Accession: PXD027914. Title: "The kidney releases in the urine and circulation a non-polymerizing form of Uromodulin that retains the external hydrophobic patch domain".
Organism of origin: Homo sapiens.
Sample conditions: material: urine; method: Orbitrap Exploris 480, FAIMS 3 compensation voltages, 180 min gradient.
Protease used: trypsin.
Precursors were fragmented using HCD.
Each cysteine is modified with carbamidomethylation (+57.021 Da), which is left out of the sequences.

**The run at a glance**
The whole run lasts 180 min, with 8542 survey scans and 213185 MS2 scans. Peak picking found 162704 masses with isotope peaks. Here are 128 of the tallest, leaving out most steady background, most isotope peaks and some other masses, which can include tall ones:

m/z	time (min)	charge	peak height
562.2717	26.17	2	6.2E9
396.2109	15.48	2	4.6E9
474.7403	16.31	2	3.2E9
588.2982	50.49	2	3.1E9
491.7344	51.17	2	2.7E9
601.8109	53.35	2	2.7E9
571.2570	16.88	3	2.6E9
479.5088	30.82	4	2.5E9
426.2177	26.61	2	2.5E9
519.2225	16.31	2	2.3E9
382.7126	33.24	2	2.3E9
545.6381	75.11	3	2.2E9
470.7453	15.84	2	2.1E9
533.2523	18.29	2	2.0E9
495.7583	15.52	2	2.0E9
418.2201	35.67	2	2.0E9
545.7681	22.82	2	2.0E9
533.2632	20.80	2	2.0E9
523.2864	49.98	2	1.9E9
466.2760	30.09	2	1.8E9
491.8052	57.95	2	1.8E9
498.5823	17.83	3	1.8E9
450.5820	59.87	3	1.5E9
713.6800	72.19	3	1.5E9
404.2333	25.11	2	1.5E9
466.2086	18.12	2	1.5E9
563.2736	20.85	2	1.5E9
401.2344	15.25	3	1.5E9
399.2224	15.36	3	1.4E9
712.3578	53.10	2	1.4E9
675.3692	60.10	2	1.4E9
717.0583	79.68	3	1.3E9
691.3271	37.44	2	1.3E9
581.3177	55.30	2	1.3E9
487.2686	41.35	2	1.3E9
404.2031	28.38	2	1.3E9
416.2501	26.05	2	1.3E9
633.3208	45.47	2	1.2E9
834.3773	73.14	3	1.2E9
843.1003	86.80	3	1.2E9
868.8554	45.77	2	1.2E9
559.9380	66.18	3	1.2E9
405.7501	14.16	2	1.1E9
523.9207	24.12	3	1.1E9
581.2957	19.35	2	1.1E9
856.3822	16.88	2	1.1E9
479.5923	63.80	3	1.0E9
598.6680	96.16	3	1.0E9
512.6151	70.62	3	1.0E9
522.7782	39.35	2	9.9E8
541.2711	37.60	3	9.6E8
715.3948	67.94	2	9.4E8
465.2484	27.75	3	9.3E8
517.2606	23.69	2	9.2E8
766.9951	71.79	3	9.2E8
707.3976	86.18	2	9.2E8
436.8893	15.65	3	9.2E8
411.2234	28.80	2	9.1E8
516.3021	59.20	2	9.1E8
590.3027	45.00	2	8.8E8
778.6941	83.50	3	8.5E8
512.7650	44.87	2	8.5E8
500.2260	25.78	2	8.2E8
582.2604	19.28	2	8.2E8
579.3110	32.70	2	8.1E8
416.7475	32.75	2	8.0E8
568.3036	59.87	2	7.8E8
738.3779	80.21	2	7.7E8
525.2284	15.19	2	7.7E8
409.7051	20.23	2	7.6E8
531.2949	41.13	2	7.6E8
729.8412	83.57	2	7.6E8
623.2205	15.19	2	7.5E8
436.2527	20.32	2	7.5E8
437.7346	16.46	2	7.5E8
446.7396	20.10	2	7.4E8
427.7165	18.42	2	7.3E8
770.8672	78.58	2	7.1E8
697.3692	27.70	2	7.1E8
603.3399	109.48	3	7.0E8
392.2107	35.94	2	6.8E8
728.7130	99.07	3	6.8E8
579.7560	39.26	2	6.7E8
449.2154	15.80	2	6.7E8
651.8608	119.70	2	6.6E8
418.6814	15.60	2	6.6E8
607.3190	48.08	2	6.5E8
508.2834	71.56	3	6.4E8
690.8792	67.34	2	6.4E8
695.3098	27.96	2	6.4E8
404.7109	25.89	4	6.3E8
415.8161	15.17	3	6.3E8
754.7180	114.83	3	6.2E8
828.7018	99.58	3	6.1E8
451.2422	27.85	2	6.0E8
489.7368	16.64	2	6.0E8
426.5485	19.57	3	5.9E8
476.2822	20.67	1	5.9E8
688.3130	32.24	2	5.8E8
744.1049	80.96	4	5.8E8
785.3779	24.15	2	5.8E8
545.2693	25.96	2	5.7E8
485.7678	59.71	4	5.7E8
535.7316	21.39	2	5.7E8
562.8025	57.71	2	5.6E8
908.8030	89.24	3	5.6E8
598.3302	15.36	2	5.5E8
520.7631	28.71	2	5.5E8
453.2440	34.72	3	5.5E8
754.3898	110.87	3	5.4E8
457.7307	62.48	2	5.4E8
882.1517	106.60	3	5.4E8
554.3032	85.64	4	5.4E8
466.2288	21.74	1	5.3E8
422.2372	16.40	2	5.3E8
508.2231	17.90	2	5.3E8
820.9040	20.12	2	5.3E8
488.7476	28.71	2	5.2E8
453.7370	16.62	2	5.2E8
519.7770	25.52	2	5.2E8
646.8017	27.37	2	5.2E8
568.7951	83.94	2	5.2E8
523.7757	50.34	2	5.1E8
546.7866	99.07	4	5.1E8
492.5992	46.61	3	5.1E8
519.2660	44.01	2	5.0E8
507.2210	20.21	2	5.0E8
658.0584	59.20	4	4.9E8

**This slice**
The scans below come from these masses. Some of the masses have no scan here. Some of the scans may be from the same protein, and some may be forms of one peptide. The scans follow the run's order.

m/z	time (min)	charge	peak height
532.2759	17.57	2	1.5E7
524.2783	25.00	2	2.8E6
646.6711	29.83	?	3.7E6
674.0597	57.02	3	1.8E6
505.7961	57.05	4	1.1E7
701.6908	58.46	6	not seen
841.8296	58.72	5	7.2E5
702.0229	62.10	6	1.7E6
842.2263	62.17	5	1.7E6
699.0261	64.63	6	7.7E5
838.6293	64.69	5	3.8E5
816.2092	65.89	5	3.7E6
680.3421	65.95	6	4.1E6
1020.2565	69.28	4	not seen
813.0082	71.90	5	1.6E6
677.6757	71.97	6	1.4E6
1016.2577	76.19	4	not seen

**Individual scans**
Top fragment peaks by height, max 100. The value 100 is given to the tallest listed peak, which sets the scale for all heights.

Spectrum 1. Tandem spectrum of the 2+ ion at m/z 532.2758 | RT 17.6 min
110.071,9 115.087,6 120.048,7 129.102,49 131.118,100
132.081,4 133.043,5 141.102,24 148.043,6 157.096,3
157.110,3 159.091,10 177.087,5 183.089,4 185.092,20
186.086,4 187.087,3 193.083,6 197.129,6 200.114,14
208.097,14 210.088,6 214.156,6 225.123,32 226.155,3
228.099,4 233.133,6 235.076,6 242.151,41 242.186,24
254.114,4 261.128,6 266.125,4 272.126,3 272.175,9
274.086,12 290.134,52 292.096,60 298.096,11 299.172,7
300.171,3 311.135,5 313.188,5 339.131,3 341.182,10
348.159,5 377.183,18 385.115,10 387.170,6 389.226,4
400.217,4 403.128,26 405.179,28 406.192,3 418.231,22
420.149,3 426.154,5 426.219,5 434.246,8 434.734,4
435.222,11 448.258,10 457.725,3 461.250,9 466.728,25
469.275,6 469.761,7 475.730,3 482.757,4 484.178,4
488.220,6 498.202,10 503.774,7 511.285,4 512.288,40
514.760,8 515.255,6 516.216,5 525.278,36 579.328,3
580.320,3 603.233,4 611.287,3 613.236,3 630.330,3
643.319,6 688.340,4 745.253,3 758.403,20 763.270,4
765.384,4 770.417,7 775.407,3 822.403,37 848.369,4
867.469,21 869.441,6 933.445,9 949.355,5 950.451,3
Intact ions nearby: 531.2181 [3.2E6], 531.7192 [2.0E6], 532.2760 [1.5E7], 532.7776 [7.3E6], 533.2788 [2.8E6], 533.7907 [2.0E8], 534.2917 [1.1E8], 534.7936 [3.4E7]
Proposed peptide: LQGSM(ox)LKPSS
Confidence: 0.99
Source protein: Pro-epidermal growth factor (EGF, P01133)
Fragment matches: 193.08 y2; 214.16 a2; 225.12 b2-NH3; 242.15 b2; 272.13 y3-H2O; 274.09 int GSM(ox)-H2O; 290.13 y3; 292.10 int GSM(ox); 299.17 b3; 313.19 int KPS; 348.16 int SM(ox)L; 400.22 y4-H2O; 405.18 int GSM(ox)L; 418.23 y4; 466.73 y9-H2O 2+; 475.73 y9 2+; 516.22 b5-NH3; 758.40 y8-CH4SO; 765.38 y7; 822.40 y8; 933.45 y9-NH3; 950.45 y9

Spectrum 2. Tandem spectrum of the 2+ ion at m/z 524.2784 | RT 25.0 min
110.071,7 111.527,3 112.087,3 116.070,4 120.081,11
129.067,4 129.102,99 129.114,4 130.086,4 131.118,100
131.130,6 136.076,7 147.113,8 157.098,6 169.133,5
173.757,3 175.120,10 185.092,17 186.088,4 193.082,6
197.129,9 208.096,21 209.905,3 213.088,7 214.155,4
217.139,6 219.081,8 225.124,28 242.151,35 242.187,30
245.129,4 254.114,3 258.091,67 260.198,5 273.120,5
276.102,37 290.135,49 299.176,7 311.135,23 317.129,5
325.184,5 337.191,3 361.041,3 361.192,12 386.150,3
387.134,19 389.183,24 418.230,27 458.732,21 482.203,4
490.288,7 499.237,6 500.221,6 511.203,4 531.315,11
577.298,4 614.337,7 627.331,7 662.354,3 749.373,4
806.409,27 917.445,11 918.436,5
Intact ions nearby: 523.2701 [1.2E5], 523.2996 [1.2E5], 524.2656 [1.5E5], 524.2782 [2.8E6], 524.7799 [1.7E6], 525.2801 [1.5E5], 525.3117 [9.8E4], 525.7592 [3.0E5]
Relative to scan 1, this peptide measures about 15.99 Da lighter. The peaks in common include scan 1's b2, y2, y3 and y4. Shifted by that mass: scan 1's y8 to 806.41.
Proposed peptide: LQGSMLKPSS
Confidence: 0.99
Source protein: Pro-epidermal growth factor (EGF, P01133)
Fragment matches: 193.08 y2; 214.16 a2; 225.12 b2-NH3; 242.15 b2; 258.09 int GSM-H2O; 273.12 int QGS; 276.10 int GSM; 290.14 y3; 389.18 int GSML; 418.23 y4; 458.73 y9-H2O 2+; 499.24 b5-H2O; 500.22 b5-NH3; 531.32 y5; 662.35 y6; 806.41 y8; 917.45 y9-NH3

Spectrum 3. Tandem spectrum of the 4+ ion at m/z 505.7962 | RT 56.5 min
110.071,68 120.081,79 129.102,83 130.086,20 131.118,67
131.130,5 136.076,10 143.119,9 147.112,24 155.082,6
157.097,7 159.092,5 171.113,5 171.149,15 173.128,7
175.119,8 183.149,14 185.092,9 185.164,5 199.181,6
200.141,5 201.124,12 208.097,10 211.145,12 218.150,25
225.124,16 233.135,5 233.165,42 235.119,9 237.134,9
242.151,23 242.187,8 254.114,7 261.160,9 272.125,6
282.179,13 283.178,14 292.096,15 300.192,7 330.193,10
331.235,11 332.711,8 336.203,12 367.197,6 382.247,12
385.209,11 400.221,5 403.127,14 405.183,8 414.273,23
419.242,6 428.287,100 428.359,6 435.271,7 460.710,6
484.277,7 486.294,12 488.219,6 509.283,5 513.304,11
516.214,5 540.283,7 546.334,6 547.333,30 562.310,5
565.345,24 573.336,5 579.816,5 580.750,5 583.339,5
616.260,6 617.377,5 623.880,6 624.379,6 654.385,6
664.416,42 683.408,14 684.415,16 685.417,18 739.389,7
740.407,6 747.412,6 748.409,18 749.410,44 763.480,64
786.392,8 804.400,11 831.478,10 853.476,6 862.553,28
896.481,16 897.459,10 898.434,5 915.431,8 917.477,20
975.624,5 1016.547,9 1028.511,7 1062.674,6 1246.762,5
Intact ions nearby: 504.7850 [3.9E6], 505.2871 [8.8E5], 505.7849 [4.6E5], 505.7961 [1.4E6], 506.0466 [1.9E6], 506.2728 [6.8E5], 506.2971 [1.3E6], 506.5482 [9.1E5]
Proposed peptide: LQGSM(ox)LKPSSLVVVHPLAK
Confidence: 0.99
Source protein: Pro-epidermal growth factor (EGF, P01133)
Fragment matches: 110.07 imm(H); 129.10 y1-H2O; 130.09 y1-NH3; 147.11 y1; 200.14 y2-H2O; 201.12 y2-NH3; 218.15 y2; 225.12 b2-NH3; 242.15 b2; 254.11 int PSS-H2O; 272.13 int PSS; 283.18 y5 2+; 292.10 int GSM(ox); 300.19 int SLV; 331.24 y3; 332.71 y6 2+; 336.20 int VVH; 382.25 y7 2+; 385.21 int PSSL; 400.22 int KPSS; 405.18 int GSM(ox)L; 419.24 int HPLA; 428.29 y4; 435.27 int VVVH; 484.28 int PSSLV; 516.21 b5-NH3; 565.35 y5; 579.82 b11 2+; 623.88 y12 2+; 624.38 y12 2+ iso1; 664.42 y6; 763.48 y7; 853.48 b8-H2O; 862.55 y8; 975.62 y9; 1028.51 b10-NH3; 1062.67 y10; 1246.76 y12

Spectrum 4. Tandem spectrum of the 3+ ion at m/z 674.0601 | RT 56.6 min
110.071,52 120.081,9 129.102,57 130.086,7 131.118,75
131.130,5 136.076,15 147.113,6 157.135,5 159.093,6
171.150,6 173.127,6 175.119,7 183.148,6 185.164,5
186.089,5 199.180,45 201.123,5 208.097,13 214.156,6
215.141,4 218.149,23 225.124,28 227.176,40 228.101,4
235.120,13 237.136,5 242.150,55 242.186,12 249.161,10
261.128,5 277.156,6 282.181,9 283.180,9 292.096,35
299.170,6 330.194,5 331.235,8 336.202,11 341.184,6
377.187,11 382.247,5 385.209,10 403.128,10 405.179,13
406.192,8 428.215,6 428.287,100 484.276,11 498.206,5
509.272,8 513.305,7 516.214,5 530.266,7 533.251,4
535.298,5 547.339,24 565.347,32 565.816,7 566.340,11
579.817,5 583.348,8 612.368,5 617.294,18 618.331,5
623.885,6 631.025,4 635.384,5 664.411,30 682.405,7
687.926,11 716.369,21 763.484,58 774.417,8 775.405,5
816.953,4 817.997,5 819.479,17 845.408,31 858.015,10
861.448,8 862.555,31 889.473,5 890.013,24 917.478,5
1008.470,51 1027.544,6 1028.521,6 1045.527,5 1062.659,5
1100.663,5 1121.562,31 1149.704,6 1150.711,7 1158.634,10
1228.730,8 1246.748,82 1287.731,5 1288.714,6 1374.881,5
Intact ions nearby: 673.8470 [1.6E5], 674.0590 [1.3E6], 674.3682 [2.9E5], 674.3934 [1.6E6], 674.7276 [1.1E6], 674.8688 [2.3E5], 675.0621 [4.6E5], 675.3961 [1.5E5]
The same neutral mass as scan 3, in a different charge state and at about the same time. The peaks in common include that scan's y5 2+, y6, y7, y7 2+, y8, y10, y12 and y12 2+.
Proposed peptide: LQGSM(ox)LKPSSLVVVHPLAK
Confidence: 0.99
Source protein: Pro-epidermal growth factor (EGF, P01133)
Fragment matches: 110.07 imm(H); 129.10 y1-H2O; 130.09 y1-NH3; 147.11 y1; 186.09 int QG; 201.12 y2-NH3; 214.16 a2; 218.15 y2; 225.12 b2-NH3; 235.12 int HP; 237.14 int VH; 242.15 b2; 242.19 int LK; 261.13 int M(ox)L; 282.18 int PLA; 283.18 y5 2+; 292.10 int GSM(ox); 299.17 b3; 331.24 y3; 336.20 int VVH; 382.25 y7 2+; 385.21 int PSSL; 405.18 int GSM(ox)L; 428.29 y4; 484.28 int PSSLV; 516.21 b5-NH3; 565.35 y5; 566.34 y11-H2O 2+; 579.82 b11 2+; 583.35 int PSSLVV; 623.89 y12 2+; 664.41 y6; 687.93 y13 2+; 763.48 y7; 774.42 b7; 818.00 y15 2+; 858.02 y17-CH4SO 2+; 862.56 y8; 890.01 y17 2+; 1027.54 b10-H2O; 1028.52 b10-NH3; 1045.53 b10; 1062.66 y10; 1149.70 y11; 1150.71 y11 iso1; 1158.63 b11; 1228.73 y12-H2O; 1246.75 y12

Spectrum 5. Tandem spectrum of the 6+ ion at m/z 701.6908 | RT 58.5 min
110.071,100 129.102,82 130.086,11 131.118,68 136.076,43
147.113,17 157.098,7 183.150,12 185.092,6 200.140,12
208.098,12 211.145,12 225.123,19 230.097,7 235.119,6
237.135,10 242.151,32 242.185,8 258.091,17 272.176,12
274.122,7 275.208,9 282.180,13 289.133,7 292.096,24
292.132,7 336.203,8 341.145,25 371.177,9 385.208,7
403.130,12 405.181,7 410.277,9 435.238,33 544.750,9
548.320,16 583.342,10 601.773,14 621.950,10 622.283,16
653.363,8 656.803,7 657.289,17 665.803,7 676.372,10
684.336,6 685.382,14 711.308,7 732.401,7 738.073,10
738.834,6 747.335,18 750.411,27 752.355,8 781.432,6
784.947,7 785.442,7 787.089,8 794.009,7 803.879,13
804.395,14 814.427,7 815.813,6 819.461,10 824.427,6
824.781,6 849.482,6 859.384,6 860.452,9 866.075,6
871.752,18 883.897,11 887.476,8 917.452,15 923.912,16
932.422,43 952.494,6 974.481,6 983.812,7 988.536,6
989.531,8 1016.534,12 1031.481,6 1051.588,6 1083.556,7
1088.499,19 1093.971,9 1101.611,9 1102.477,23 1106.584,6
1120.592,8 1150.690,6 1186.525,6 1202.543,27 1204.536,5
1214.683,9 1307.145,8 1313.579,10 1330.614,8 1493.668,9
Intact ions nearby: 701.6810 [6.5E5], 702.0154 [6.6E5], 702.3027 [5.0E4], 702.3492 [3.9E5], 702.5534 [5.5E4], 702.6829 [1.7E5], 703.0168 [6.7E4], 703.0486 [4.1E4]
Proposed peptide: LQGSM(ox)LKPSSLVVVHPLAKPGADPCLYQNGGCEHICKK
Confidence: 0.90
Source protein: Pro-epidermal growth factor (EGF, P01133)
Fragment matches: 110.07 imm(H); 129.10 y1-H2O; 130.09 y1-NH3; 136.08 imm(Y); 147.11 y1; 157.10 int PS-CO; 183.15 int PL-CO; 185.09 int PS; 200.14 int AK; 211.15 int PL; 225.12 b2-NH3; 230.10 int PC-CO; 235.12 int HP; 237.14 int VH; 242.15 b2; 242.19 int LK; 258.09 int PC; 274.12 int CL; 275.21 y2; 282.18 int PLA; 289.13 int CK; 292.10 int GSM(ox); 292.13 int YQ; 336.20 int VVH; 341.15 int PGAD; 371.18 int PCL; 385.21 int PSSL; 405.18 int GSM(ox)L; 410.28 int PLAK; 435.24 y3; 544.75 y9 2+; 548.32 y4; 583.34 int PSSLVV; 601.77 y10 2+; 621.95 y15 3+; 622.28 y15 3+ iso1; 656.80 y11-H2O 2+; 657.29 y11-NH3 2+; 665.80 y11 2+; 685.38 y5; 747.34 y12 2+; 781.43 b23 3+; 803.88 y13 2+; 814.43 y6; 871.75 y23 3+; 883.90 y14 2+; 917.45 y24 3+; 923.91 y15-NH3 2+; 932.42 y15 2+; 1031.48 y8; 1088.50 y9; 1093.97 y19-NH3 2+; 1102.48 y19 2+; 1202.54 y10; 1313.58 y11-NH3; 1330.61 y11; 1493.67 y12

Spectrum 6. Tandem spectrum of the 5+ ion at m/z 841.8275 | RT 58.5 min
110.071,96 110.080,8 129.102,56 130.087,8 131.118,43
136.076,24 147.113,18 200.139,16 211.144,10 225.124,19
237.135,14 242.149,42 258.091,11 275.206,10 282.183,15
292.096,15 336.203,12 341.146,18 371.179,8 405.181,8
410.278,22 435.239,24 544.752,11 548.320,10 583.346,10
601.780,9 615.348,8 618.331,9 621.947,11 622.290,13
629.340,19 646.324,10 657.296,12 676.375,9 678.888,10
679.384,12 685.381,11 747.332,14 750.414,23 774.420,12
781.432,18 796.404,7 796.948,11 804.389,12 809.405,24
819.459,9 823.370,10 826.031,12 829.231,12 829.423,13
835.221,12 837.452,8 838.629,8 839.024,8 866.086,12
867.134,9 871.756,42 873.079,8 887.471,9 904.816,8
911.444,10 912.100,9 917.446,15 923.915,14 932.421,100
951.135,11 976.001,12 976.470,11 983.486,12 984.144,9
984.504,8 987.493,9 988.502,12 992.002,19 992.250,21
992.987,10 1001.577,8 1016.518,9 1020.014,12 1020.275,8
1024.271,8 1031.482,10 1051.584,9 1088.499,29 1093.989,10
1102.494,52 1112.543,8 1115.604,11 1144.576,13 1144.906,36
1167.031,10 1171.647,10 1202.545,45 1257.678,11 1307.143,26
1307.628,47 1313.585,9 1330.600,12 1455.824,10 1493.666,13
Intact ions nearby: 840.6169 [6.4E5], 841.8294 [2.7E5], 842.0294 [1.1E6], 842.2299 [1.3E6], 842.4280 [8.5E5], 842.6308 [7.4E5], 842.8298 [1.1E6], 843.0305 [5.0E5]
Same neutral mass as scan 5, at another charge and at about the same time. Shared peaks include scan 5's y11, y12, y12 2+, y15 2+, y15 3+, y19 2+, y23 3+ and y24 3+.
Proposed peptide: LQGSM(ox)LKPSSLVVVHPLAKPGADPCLYQNGGCEHICKK
Confidence: 0.99
Source protein: Pro-epidermal growth factor (EGF, P01133)
Fragment matches: 110.07 imm(H); 129.10 y1-H2O; 130.09 y1-NH3; 136.08 imm(Y); 147.11 y1; 200.14 int AK; 211.14 int PL; 225.12 b2-NH3; 237.14 int VH; 242.15 b2; 258.09 int PC; 275.21 y2; 282.18 int PLA; 292.10 int GSM(ox); 336.20 int VVH; 341.15 int PGAD; 405.18 int GSM(ox)L; 410.28 int PLAK; 435.24 y3; 544.75 y9 2+; 548.32 y4; 583.35 int PSSLVV; 601.78 y10 2+; 618.33 a6; 621.95 y15 3+; 629.34 b12 2+; 646.32 b6; 657.30 y11-NH3 2+; 678.89 b13 2+; 685.38 y5; 747.33 y12 2+; 774.42 b7; 781.43 b23 3+; 796.40 y6-H2O; 796.95 b15 2+; 867.13 b25 3+; 871.76 y23 3+; 904.82 b26 3+; 917.45 y24 3+; 923.92 y15-NH3 2+; 932.42 y15 2+; 983.49 y26 3+; 1001.58 b19 2+; 1016.52 y27 3+; 1031.48 y8; 1088.50 y9; 1093.99 y19-NH3 2+; 1102.49 y19 2+; 1144.58 y31 3+; 1144.91 y31 3+ iso1; 1171.65 b23 2+; 1202.55 y10; 1257.68 b12; 1307.14 y23 2+; 1313.59 y11-NH3; 1330.60 y11; 1455.82 b14; 1493.67 y12

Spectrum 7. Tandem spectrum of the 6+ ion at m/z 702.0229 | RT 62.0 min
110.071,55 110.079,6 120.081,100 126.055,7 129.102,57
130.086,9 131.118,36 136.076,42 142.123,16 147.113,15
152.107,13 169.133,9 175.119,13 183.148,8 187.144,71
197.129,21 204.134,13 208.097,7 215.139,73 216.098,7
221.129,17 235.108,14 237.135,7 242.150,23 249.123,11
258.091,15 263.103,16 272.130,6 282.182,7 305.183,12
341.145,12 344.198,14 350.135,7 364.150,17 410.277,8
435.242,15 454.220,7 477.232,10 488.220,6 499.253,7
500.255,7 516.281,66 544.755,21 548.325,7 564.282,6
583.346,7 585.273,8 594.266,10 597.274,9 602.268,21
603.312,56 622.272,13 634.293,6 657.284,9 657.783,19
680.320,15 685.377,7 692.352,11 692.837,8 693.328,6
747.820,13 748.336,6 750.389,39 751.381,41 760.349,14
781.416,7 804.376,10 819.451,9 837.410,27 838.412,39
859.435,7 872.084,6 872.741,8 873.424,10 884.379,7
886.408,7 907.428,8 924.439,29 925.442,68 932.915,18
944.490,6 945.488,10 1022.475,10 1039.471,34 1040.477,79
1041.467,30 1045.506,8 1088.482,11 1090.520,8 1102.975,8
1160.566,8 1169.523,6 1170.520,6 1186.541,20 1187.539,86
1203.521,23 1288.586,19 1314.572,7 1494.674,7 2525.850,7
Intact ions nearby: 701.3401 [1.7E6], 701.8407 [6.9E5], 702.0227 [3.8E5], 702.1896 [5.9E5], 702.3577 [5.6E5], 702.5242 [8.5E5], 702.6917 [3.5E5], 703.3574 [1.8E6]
Proposed peptide: LQGSM(ox)LKPSSLVVVHPLAKPGADPCLYQN(deam)GGCEHICKK at M+1
Confidence: 0.90
Source protein: Pro-epidermal growth factor (EGF, P01133)
Fragment matches: 110.07 imm(H); 129.10 y1-H2O; 130.09 y1-NH3; 136.08 imm(Y); 147.11 y1; 242.15 b2; 435.24 y3; 544.76 y9 2+; 548.33 y4; 602.27 y10 2+; 622.27 y15 3+; 657.28 y11-H2O 2+; 657.78 y11-NH3 2+; 685.38 y5; 747.82 y12 2+; 804.38 y13 2+; 872.08 y23 3+; 884.38 y14 2+; 932.92 y15 2+; 1088.48 y9; 1102.98 y19 2+; 1203.52 y10; 1314.57 y11-NH3; 1494.67 y12

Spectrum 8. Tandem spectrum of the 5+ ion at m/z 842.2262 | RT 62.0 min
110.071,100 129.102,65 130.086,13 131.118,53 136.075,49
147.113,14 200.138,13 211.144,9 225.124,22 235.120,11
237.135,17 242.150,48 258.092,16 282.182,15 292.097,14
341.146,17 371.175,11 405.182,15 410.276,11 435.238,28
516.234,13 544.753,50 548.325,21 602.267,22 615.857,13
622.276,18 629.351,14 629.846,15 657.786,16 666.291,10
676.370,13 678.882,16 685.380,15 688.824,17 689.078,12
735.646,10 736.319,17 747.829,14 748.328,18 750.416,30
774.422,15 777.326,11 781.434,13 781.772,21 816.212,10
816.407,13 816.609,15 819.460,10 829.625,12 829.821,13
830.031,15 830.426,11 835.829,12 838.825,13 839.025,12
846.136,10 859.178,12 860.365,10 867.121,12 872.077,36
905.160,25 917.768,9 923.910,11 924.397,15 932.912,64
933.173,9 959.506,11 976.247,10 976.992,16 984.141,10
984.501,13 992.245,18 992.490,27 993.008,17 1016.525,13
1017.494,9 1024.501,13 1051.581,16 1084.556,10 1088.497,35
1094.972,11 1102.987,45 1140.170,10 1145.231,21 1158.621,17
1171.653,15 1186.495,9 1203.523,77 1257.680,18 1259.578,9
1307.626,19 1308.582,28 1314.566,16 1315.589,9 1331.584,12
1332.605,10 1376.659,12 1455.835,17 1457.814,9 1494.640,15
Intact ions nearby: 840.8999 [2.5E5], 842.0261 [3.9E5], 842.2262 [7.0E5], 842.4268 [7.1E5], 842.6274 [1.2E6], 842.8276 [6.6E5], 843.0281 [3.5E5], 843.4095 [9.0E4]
Proposed peptide: LQGSM(ox)LKPSSLVVVHPLAKPGADPCLYQN(deam)GGCEHICKK at M+1
Confidence: 0.90
Source protein: Pro-epidermal growth factor (EGF, P01133)
Fragment matches: 110.07 imm(H); 129.10 y1-H2O; 130.09 y1-NH3; 136.08 imm(Y); 147.11 y1; 200.14 int AK; 211.14 int PL; 225.12 b2-NH3; 235.12 int HP; 237.14 int VH; 242.15 b2; 258.09 int PC; 282.18 int PLA; 292.10 int GSM(ox); 341.15 int PGAD; 371.18 int PCL; 405.18 int GSM(ox)L; 410.28 int PLAK; 435.24 y3; 516.23 y8 2+; 544.75 y9 2+; 548.33 y4; 602.27 y10 2+; 622.28 y15 3+; 629.35 b12 2+; 657.79 y11-NH3 2+; 666.29 y11 2+; 678.88 b13 2+; 685.38 y5; 735.65 y19 3+; 747.83 y12 2+; 748.33 y12 2+ iso1; 774.42 b7; 777.33 int PCLYQN(deam); 781.43 b23 3+; 781.77 b23 3+ iso1; 867.12 b25 3+; 872.08 y23 3+; 917.77 y24 3+; 923.91 y15-H2O 2+; 924.40 y15-NH3 2+; 932.91 y15 2+; 1088.50 y9; 1102.99 y19 2+; 1158.62 b11; 1171.65 b23 2+; 1186.50 y10-NH3; 1203.52 y10; 1257.68 b12; 1307.63 y23 2+; 1314.57 y11-NH3; 1331.58 y11; 1455.84 b14; 1494.64 y12

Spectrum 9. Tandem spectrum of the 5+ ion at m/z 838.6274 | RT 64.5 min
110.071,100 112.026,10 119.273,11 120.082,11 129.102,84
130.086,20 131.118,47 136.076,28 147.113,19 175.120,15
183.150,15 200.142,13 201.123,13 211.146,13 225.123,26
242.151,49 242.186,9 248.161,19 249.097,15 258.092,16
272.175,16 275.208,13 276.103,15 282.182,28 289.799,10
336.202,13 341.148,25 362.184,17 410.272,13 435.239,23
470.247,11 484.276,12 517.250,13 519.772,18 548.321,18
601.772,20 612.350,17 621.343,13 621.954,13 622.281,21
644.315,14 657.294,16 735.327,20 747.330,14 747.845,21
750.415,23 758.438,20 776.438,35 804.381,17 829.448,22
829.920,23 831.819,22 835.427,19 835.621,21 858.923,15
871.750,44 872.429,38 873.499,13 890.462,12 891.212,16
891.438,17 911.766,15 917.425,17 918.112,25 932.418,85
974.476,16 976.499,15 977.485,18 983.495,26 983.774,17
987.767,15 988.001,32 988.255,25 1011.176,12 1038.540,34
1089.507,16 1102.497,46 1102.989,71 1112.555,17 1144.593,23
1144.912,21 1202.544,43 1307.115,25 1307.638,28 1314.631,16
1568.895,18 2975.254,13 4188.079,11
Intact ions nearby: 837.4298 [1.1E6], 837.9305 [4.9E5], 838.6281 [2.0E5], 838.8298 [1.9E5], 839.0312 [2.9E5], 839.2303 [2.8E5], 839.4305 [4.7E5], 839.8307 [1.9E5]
Compared with scan 6, the neutral mass is about 16.00 Da lighter. The peaks in common include scan 6's y15 2+, y15 3+, y19 2+, y23 2+, y23 3+, y24 3+, y26 3+ and y31 3+. Moved by the same mass, divided by the ion's charge: that scan's b12 2+ to 621.34.
Proposed peptide: LQGSMLKPSSLVVVHPLAKPGADPCLYQNGGCEHICKK
Confidence: 0.90
Source protein: Pro-epidermal growth factor (EGF, P01133)
Fragment matches: 110.07 imm(H); 129.10 y1-H2O; 130.09 y1-NH3; 136.08 imm(Y); 147.11 y1; 225.12 b2-NH3; 242.15 b2; 258.09 int GSM-H2O; 275.21 y2; 276.10 int GSM; 282.18 int PLA; 336.20 int VVH; 341.15 int PGAD; 435.24 y3; 484.28 int PSSLV; 517.25 b5; 548.32 y4; 601.77 y10 2+; 612.35 b12-H2O 2+; 621.34 b12 2+; 621.95 y15 3+; 657.29 y11-NH3 2+; 735.33 y19 3+; 747.33 y12 2+; 871.75 y23 3+; 917.43 y24 3+; 932.42 y15 2+; 983.50 y26 3+; 1102.50 y19 2+; 1102.99 y19 2+ iso1; 1144.59 y31 3+; 1202.54 y10; 1307.12 y23 2+

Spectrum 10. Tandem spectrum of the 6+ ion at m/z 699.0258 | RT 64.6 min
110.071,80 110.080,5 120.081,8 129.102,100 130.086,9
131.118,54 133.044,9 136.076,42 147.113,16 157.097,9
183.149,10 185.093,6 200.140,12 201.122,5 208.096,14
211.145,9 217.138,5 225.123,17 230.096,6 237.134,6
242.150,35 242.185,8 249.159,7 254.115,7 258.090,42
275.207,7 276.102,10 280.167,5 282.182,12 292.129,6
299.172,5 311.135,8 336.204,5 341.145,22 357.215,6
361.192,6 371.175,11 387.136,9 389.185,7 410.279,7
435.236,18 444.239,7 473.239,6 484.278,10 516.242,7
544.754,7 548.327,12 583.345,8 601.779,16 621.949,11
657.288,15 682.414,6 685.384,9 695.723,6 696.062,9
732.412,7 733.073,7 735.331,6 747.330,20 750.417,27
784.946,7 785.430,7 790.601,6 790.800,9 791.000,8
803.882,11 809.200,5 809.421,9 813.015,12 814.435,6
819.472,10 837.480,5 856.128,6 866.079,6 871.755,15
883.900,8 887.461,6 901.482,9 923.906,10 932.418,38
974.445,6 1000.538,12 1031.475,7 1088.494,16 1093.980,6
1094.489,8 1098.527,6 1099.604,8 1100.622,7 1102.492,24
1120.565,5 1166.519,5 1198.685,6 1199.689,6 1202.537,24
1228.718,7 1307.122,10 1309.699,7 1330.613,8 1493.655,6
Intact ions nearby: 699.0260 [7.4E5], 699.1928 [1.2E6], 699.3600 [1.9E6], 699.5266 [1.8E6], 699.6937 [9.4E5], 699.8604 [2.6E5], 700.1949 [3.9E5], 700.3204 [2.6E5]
Same neutral mass as scan 9, at another charge and at about the same time. Recurring here: scan 9's y10 2+, y12 2+, y15 2+, y15 3+, y19 2+, y19 3+, y23 2+ and y23 3+.
Proposed peptide: LQGSMLKPSSLVVVHPLAKPGADPCLYQNGGCEHICKK
Confidence: 0.99
Source protein: Pro-epidermal growth factor (EGF, P01133)
Fragment matches: 110.07 imm(H); 129.10 y1-H2O; 130.09 y1-NH3; 133.04 imm(C(cam)); 136.08 imm(Y); 147.11 y1; 157.10 int PS-CO; 183.15 int PL-CO; 185.09 int PS; 200.14 int AK; 201.12 int SL; 211.15 int PL; 225.12 b2-NH3; 230.10 int PC-CO; 237.13 int VH; 242.15 b2; 242.19 int LK; 258.09 int PC; 275.21 y2; 276.10 int GSM; 282.18 int PLA; 292.13 int YQ; 299.17 b3; 336.20 int VVH; 341.15 int PGAD; 371.18 int PCL; 389.19 int GSML; 410.28 int PLAK; 435.24 y3; 484.28 int PSSLV; 516.24 y8 2+; 544.75 y9 2+; 548.33 y4; 583.35 int PSSLVV; 601.78 y10 2+; 621.95 y15 3+; 657.29 y11-NH3 2+; 685.38 y5; 735.33 y19 3+; 747.33 y12 2+; 803.88 y13 2+; 814.44 y6; 837.48 b16 2+; 871.76 y23 3+; 883.90 y14 2+; 923.91 y15-NH3 2+; 932.42 y15 2+; 974.45 y7; 1031.48 y8; 1088.49 y9; 1093.98 y19-NH3 2+; 1094.49 y19-NH3 2+ iso1; 1102.49 y19 2+; 1166.52 y20 2+; 1202.54 y10; 1307.12 y23 2+; 1330.61 y11; 1493.66 y12

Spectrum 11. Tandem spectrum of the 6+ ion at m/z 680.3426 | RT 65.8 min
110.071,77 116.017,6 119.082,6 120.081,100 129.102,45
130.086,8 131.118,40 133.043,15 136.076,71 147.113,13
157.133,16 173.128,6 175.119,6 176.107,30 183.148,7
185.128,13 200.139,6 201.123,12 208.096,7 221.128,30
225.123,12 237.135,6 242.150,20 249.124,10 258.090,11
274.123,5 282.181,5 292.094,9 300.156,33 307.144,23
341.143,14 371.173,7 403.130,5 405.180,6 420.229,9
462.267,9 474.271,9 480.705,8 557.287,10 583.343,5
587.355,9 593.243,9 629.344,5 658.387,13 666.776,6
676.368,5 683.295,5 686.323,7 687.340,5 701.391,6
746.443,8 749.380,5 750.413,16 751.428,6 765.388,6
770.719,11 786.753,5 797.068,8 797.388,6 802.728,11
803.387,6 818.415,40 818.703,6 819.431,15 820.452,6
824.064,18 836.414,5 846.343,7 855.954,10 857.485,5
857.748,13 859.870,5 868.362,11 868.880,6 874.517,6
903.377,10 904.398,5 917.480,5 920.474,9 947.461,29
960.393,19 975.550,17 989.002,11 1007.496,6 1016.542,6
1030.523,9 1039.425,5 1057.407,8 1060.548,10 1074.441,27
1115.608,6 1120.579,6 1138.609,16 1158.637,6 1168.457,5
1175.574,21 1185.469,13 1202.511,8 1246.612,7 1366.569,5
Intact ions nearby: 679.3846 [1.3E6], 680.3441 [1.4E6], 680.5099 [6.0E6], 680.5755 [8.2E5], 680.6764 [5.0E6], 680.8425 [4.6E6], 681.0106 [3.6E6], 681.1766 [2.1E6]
Compared with scan 6, the neutral mass is about 128.09 Da lighter. Shared peaks include that scan's b2, b12 2+ and y1. Shifted by that mass: scan 6's y3 to 307.14 (y2 here), y4 to 420.23 (y3 here), y5 to 557.29 (y4 here), y8 to 903.38 (y7 here), y9 to 960.39 (y8 here).
Proposed peptide: LQGSM(ox)LKPSSLVVVHPLAKPGADPCLYQNGGCEHICK
Confidence: 0.90
Source protein: Pro-epidermal growth factor (EGF, P01133)
Fragment matches: 110.07 imm(H); 129.10 y1-H2O; 130.09 y1-NH3; 133.04 imm(C(cam)); 136.08 imm(Y); 147.11 y1; 225.12 b2-NH3; 242.15 b2; 282.18 int PLA; 292.09 int GSM(ox); 307.14 y2; 341.14 int PGAD; 371.17 int PCL; 405.18 int GSM(ox)L; 420.23 y3; 480.71 y8 2+; 557.29 y4; 583.34 int PSSLVV; 593.24 y10-NH3 2+; 629.34 b12 2+; 683.30 y11 2+; 686.32 y5; 846.34 y6; 859.87 y14-NH3 2+; 868.36 y14 2+; 903.38 y7; 960.39 y8; 1057.41 y9-NH3; 1074.44 y9; 1158.64 b11; 1185.47 y10-NH3; 1202.51 y10
Apparently also in the isolation window: LADLECALQQAK (2+, m/z 680.35): 185.13 b2; 300.16 b3; 474.27 y4; 587.36 y5; 658.39 y6; 818.42 y7; 947.46 y8; 1060.55 y9; 1175.57 y10; 1246.61 y11

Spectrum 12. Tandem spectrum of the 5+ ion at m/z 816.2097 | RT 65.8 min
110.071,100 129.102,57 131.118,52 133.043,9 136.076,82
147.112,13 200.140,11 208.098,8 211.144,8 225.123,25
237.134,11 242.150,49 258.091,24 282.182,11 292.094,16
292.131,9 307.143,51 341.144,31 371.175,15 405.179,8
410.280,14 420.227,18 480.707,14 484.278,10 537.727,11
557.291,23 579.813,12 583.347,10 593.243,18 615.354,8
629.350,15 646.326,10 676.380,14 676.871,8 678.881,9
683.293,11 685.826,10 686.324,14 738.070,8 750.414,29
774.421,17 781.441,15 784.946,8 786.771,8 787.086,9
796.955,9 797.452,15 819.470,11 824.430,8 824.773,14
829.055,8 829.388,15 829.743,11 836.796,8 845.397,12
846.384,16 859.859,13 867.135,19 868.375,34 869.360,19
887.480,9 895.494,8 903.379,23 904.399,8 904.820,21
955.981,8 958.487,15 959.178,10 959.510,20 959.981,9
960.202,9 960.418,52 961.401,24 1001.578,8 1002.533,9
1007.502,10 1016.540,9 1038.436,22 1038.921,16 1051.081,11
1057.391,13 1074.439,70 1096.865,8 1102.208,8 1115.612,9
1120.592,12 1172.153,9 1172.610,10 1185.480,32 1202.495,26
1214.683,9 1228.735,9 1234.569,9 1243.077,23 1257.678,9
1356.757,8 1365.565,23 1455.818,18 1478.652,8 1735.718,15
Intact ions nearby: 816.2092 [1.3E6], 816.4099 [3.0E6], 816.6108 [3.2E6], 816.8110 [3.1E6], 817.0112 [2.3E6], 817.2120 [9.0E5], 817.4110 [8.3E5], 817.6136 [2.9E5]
The same neutral mass as scan 11, in a different charge state and at about the same time. Shared peaks include scan 11's y4, y5, y7, y8 2+, y9, y10, y11 2+ and y14 2+.
Proposed peptide: LQGSM(ox)LKPSSLVVVHPLAKPGADPCLYQNGGCEHICK
Confidence: 0.99
Source protein: Pro-epidermal growth factor (EGF, P01133)
Fragment matches: 110.07 imm(H); 129.10 y1-H2O; 133.04 imm(C(cam)); 136.08 imm(Y); 147.11 y1; 200.14 int AK; 211.14 int PL; 225.12 b2-NH3; 237.13 int VH; 242.15 b2; 258.09 int PC; 282.18 int PLA; 292.09 int GSM(ox); 292.13 int YQ; 307.14 y2; 341.14 int PGAD; 371.18 int PCL; 405.18 int GSM(ox)L; 410.28 int PLAK; 420.23 y3; 480.71 y8 2+; 484.28 int PSSLV; 537.73 y9 2+; 557.29 y4; 579.81 b11 2+; 583.35 int PSSLVV; 593.24 y10-NH3 2+; 629.35 b12 2+; 646.33 b6; 678.88 b13 2+; 683.29 y11 2+; 686.32 y5; 774.42 b7; 781.44 b23 3+; 796.96 b15 2+; 797.45 b15 2+ iso1; 829.06 y22 3+; 829.39 y22 3+ iso1; 859.86 y14-NH3 2+; 867.14 b25 3+; 868.38 y14 2+; 903.38 y7; 904.82 b26 3+; 958.49 b9; 959.18 b27 3+; 959.51 b27 3+ iso1; 960.42 y8; 961.40 y16 2+; 1001.58 b19 2+; 1038.44 y18 2+; 1074.44 y9; 1185.48 y10-NH3; 1202.50 y10; 1234.57 y22-NH3 2+; 1243.08 y22 2+; 1257.68 b12; 1356.76 b13; 1365.57 y11; 1455.82 b14; 1478.65 y12; 1735.72 y14

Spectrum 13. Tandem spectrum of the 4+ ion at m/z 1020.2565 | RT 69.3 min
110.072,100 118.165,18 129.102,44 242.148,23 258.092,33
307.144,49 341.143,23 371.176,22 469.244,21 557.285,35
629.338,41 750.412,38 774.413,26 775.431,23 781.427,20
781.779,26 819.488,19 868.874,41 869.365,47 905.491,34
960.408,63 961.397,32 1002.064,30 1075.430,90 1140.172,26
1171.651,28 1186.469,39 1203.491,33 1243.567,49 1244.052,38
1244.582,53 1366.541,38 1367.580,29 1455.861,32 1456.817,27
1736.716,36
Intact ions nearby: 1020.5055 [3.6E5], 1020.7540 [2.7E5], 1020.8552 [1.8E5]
Against scan 12, this peptide measures about 0.98 Da heavier. Recurring here: scan 12's b2, b7, b12 2+, b23 3+, y2, y4 and y8. Shifted by that mass, divided by the ion's charge: scan 12's y9 to 1075.43, y10 to 1203.49, y11 to 1366.54, y14 to 1736.72, y14 2+ to 868.87.
Proposed peptide: LQGSM(ox)LKPSSLVVVHPLAKPGADPCLYQN(deam)GGCEHICK
Confidence: 0.85
Source protein: Pro-epidermal growth factor (EGF, P01133)
Fragment matches: 110.07 imm(H); 129.10 y1-H2O; 242.15 b2; 258.09 int PC; 307.14 y2; 341.14 int PGAD; 371.18 int PCL; 557.29 y4; 629.34 b12 2+; 774.41 b7; 781.43 b23 3+; 868.87 y14 2+; 960.41 y8; 1075.43 y9; 1171.65 b23 2+; 1186.47 y10-NH3; 1203.49 y10; 1243.57 y22 2+; 1366.54 y11; 1736.72 y14

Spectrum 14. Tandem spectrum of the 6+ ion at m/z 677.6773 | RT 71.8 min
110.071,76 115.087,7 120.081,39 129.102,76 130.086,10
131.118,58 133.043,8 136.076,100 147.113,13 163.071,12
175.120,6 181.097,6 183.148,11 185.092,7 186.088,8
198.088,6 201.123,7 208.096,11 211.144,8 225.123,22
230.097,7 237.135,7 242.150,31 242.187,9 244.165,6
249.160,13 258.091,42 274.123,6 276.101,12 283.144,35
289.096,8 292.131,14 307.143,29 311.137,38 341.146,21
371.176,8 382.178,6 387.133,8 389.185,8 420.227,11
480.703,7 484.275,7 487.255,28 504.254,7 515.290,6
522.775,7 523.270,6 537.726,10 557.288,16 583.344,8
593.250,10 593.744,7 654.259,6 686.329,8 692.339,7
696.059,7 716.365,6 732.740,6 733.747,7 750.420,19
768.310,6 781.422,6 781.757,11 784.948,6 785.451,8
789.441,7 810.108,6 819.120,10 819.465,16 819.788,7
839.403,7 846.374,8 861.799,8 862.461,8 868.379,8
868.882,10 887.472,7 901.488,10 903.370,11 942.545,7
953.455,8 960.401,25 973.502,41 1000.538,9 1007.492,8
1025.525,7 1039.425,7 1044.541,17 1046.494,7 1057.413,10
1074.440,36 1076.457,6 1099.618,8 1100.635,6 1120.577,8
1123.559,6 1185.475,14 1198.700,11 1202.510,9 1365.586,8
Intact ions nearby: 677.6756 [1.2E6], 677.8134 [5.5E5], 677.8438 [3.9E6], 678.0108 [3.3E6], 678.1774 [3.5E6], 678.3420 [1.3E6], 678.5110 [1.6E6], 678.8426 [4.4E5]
Against scan 11, the neutral mass is about 15.99 Da lighter. The peaks in common include that scan's y4, y5, y7, y8, y8 2+, y9, y10 and y14 2+.
Proposed peptide: LQGSMLKPSSLVVVHPLAKPGADPCLYQNGGCEHICK
Confidence: 0.90
Source protein: Pro-epidermal growth factor (EGF, P01133)
Fragment matches: 110.07 imm(H); 129.10 y1-H2O; 130.09 y1-NH3; 133.04 imm(C(cam)); 136.08 imm(Y); 147.11 y1; 225.12 b2-NH3; 242.15 b2; 258.09 int GSM-H2O; 276.10 int GSM; 307.14 y2; 341.15 int PGAD; 371.18 int PCL; 389.19 int GSML; 420.23 y3; 480.70 y8 2+; 484.28 int PSSLV; 537.73 y9 2+; 557.29 y4; 583.34 int PSSLVV; 593.25 y10-NH3 2+; 686.33 y5; 846.37 y6; 861.80 b25 3+; 868.38 y14 2+; 868.88 y14 2+ iso1; 903.37 y7; 960.40 y8; 1057.41 y9-NH3; 1074.44 y9; 1185.48 y10-NH3; 1202.51 y10; 1365.59 y11

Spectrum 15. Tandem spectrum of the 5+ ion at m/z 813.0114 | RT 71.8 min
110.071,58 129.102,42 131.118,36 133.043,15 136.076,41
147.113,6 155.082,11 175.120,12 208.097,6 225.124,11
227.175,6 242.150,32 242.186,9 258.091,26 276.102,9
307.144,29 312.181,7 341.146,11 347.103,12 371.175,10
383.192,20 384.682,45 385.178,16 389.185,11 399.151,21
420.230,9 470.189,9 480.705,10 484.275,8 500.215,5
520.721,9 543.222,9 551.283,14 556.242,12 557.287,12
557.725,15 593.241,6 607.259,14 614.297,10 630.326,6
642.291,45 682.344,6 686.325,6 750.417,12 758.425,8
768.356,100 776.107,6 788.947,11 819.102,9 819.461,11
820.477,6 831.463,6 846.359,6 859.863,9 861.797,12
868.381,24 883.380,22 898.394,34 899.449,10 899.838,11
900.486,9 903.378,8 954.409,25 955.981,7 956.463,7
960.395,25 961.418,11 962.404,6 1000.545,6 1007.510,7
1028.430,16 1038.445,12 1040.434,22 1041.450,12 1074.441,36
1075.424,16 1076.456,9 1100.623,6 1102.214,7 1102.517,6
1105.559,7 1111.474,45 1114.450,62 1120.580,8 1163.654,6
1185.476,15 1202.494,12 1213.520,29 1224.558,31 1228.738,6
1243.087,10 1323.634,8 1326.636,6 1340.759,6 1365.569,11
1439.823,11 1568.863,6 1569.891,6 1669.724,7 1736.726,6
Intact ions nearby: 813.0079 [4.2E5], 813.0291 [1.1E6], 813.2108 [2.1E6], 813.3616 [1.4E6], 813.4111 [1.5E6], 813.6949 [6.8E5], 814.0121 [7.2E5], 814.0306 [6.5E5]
The same neutral mass as scan 14, in a different charge state and at about the same time. Recurring here: scan 14's y6, y7, y8, y8 2+, y9, y10, y11 and y14 2+.
Proposed peptide: LQGSMLKPSSLVVVHPLAKPGADPCLYQNGGCEHICK
Confidence: 0.99
Source protein: Pro-epidermal growth factor (EGF, P01133)
Fragment matches: 110.07 imm(H); 129.10 y1-H2O; 133.04 imm(C(cam)); 136.08 imm(Y); 147.11 y1; 225.12 b2-NH3; 242.15 b2; 258.09 int GSM-H2O; 276.10 int GSM; 307.14 y2; 341.15 int PGAD; 347.10 int GCE; 371.18 int PCL; 389.19 int GSML; 420.23 y3; 480.71 y8 2+; 484.28 int PSSLV; 500.22 b5-NH3; 557.29 y4; 593.24 y10-NH3 2+; 630.33 b6; 686.33 y5; 758.43 b7; 776.11 b23 3+; 788.95 b15 2+; 846.36 y6; 859.86 y14-NH3 2+; 861.80 b25 3+; 868.38 y14 2+; 903.38 y7; 960.40 y8; 961.42 y16 2+; 1038.45 y18 2+; 1074.44 y9; 1163.65 b23 2+; 1185.48 y10-NH3; 1202.49 y10; 1243.09 y22 2+; 1340.76 b13; 1365.57 y11; 1439.82 b14

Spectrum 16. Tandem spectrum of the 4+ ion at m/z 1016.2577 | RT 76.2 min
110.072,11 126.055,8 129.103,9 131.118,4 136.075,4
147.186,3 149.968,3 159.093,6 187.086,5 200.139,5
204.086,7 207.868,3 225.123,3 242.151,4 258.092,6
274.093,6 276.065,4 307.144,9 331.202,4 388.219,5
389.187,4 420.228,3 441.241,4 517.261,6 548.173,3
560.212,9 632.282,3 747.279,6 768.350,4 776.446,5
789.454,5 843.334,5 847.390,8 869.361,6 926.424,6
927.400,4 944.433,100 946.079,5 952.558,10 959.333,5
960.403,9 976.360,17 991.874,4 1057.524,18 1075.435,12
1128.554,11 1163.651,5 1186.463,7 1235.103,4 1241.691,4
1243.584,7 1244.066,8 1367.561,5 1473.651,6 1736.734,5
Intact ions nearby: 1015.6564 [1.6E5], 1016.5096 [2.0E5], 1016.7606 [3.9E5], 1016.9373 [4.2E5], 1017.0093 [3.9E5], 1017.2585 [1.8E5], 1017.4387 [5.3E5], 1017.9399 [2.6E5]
Compared with scan 15, the neutral mass is about 0.98 Da heavier. Shared peaks include that scan's b2, b23 2+, y2, y3 and y8. Shifted by that mass, divided by the ion's charge: scan 15's y9 to 1075.44, y22 2+ to 1243.58.
Proposed peptide: LQGSMLKPSSLVVVHPLAKPGADPCLYQN(deam)GGCEHICK
Confidence: 0.60
Source protein: Pro-epidermal growth factor (EGF, P01133), if the peptide is right
Fragment matches: 110.07 imm(H); 129.10 y1-H2O; 136.08 imm(Y); 225.12 b2-NH3; 242.15 b2; 307.14 y2; 420.23 y3; 960.40 y8; 1075.44 y9; 1163.65 b23 2+; 1186.46 y10-NH3; 1241.69 b12; 1243.58 y22 2+; 1736.73 y14

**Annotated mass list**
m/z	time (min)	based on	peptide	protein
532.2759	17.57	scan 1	LQGSM(ox)LKPSS	EGF
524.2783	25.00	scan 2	LQGSMLKPSS	EGF
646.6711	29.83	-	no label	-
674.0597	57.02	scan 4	LQGSM(ox)LKPSSLVVVHPLAK	EGF
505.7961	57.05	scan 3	LQGSM(ox)LKPSSLVVVHPLAK	EGF
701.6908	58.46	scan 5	LQGSM(ox)LKPSSLVVVHPLAKPGADPCLYQNGGCEHICKK	EGF
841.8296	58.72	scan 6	LQGSM(ox)LKPSSLVVVHPLAKPGADPCLYQNGGCEHICKK	EGF
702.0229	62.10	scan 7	LQGSM(ox)LKPSSLVVVHPLAKPGADPCLYQN(deam)GGCEHICKK at M+1	EGF
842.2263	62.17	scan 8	LQGSM(ox)LKPSSLVVVHPLAKPGADPCLYQN(deam)GGCEHICKK at M+1	EGF
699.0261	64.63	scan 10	LQGSMLKPSSLVVVHPLAKPGADPCLYQNGGCEHICKK	EGF
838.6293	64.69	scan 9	LQGSMLKPSSLVVVHPLAKPGADPCLYQNGGCEHICKK	EGF
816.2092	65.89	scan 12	LQGSM(ox)LKPSSLVVVHPLAKPGADPCLYQNGGCEHICK	EGF
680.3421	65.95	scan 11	LQGSM(ox)LKPSSLVVVHPLAKPGADPCLYQNGGCEHICK	EGF
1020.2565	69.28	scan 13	LQGSM(ox)LKPSSLVVVHPLAKPGADPCLYQN(deam)GGCEHICK	EGF
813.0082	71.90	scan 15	LQGSMLKPSSLVVVHPLAKPGADPCLYQNGGCEHICK	EGF
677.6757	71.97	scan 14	LQGSMLKPSSLVVVHPLAKPGADPCLYQNGGCEHICK	EGF
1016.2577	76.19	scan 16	LQGSMLKPSSLVVVHPLAKPGADPCLYQN(deam)GGCEHICK (uncertain)	EGF, if the peptide is right

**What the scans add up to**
- Scans 1, 2, 3, 4, 5, 6, 7, 8, 9, 10, 11, 12, 13, 14 and 15: 4 peptides of Pro-epidermal growth factor (EGF, P01133). These scans cover residues 721-758 of its 1207 residues. Scan 16 may belong here too.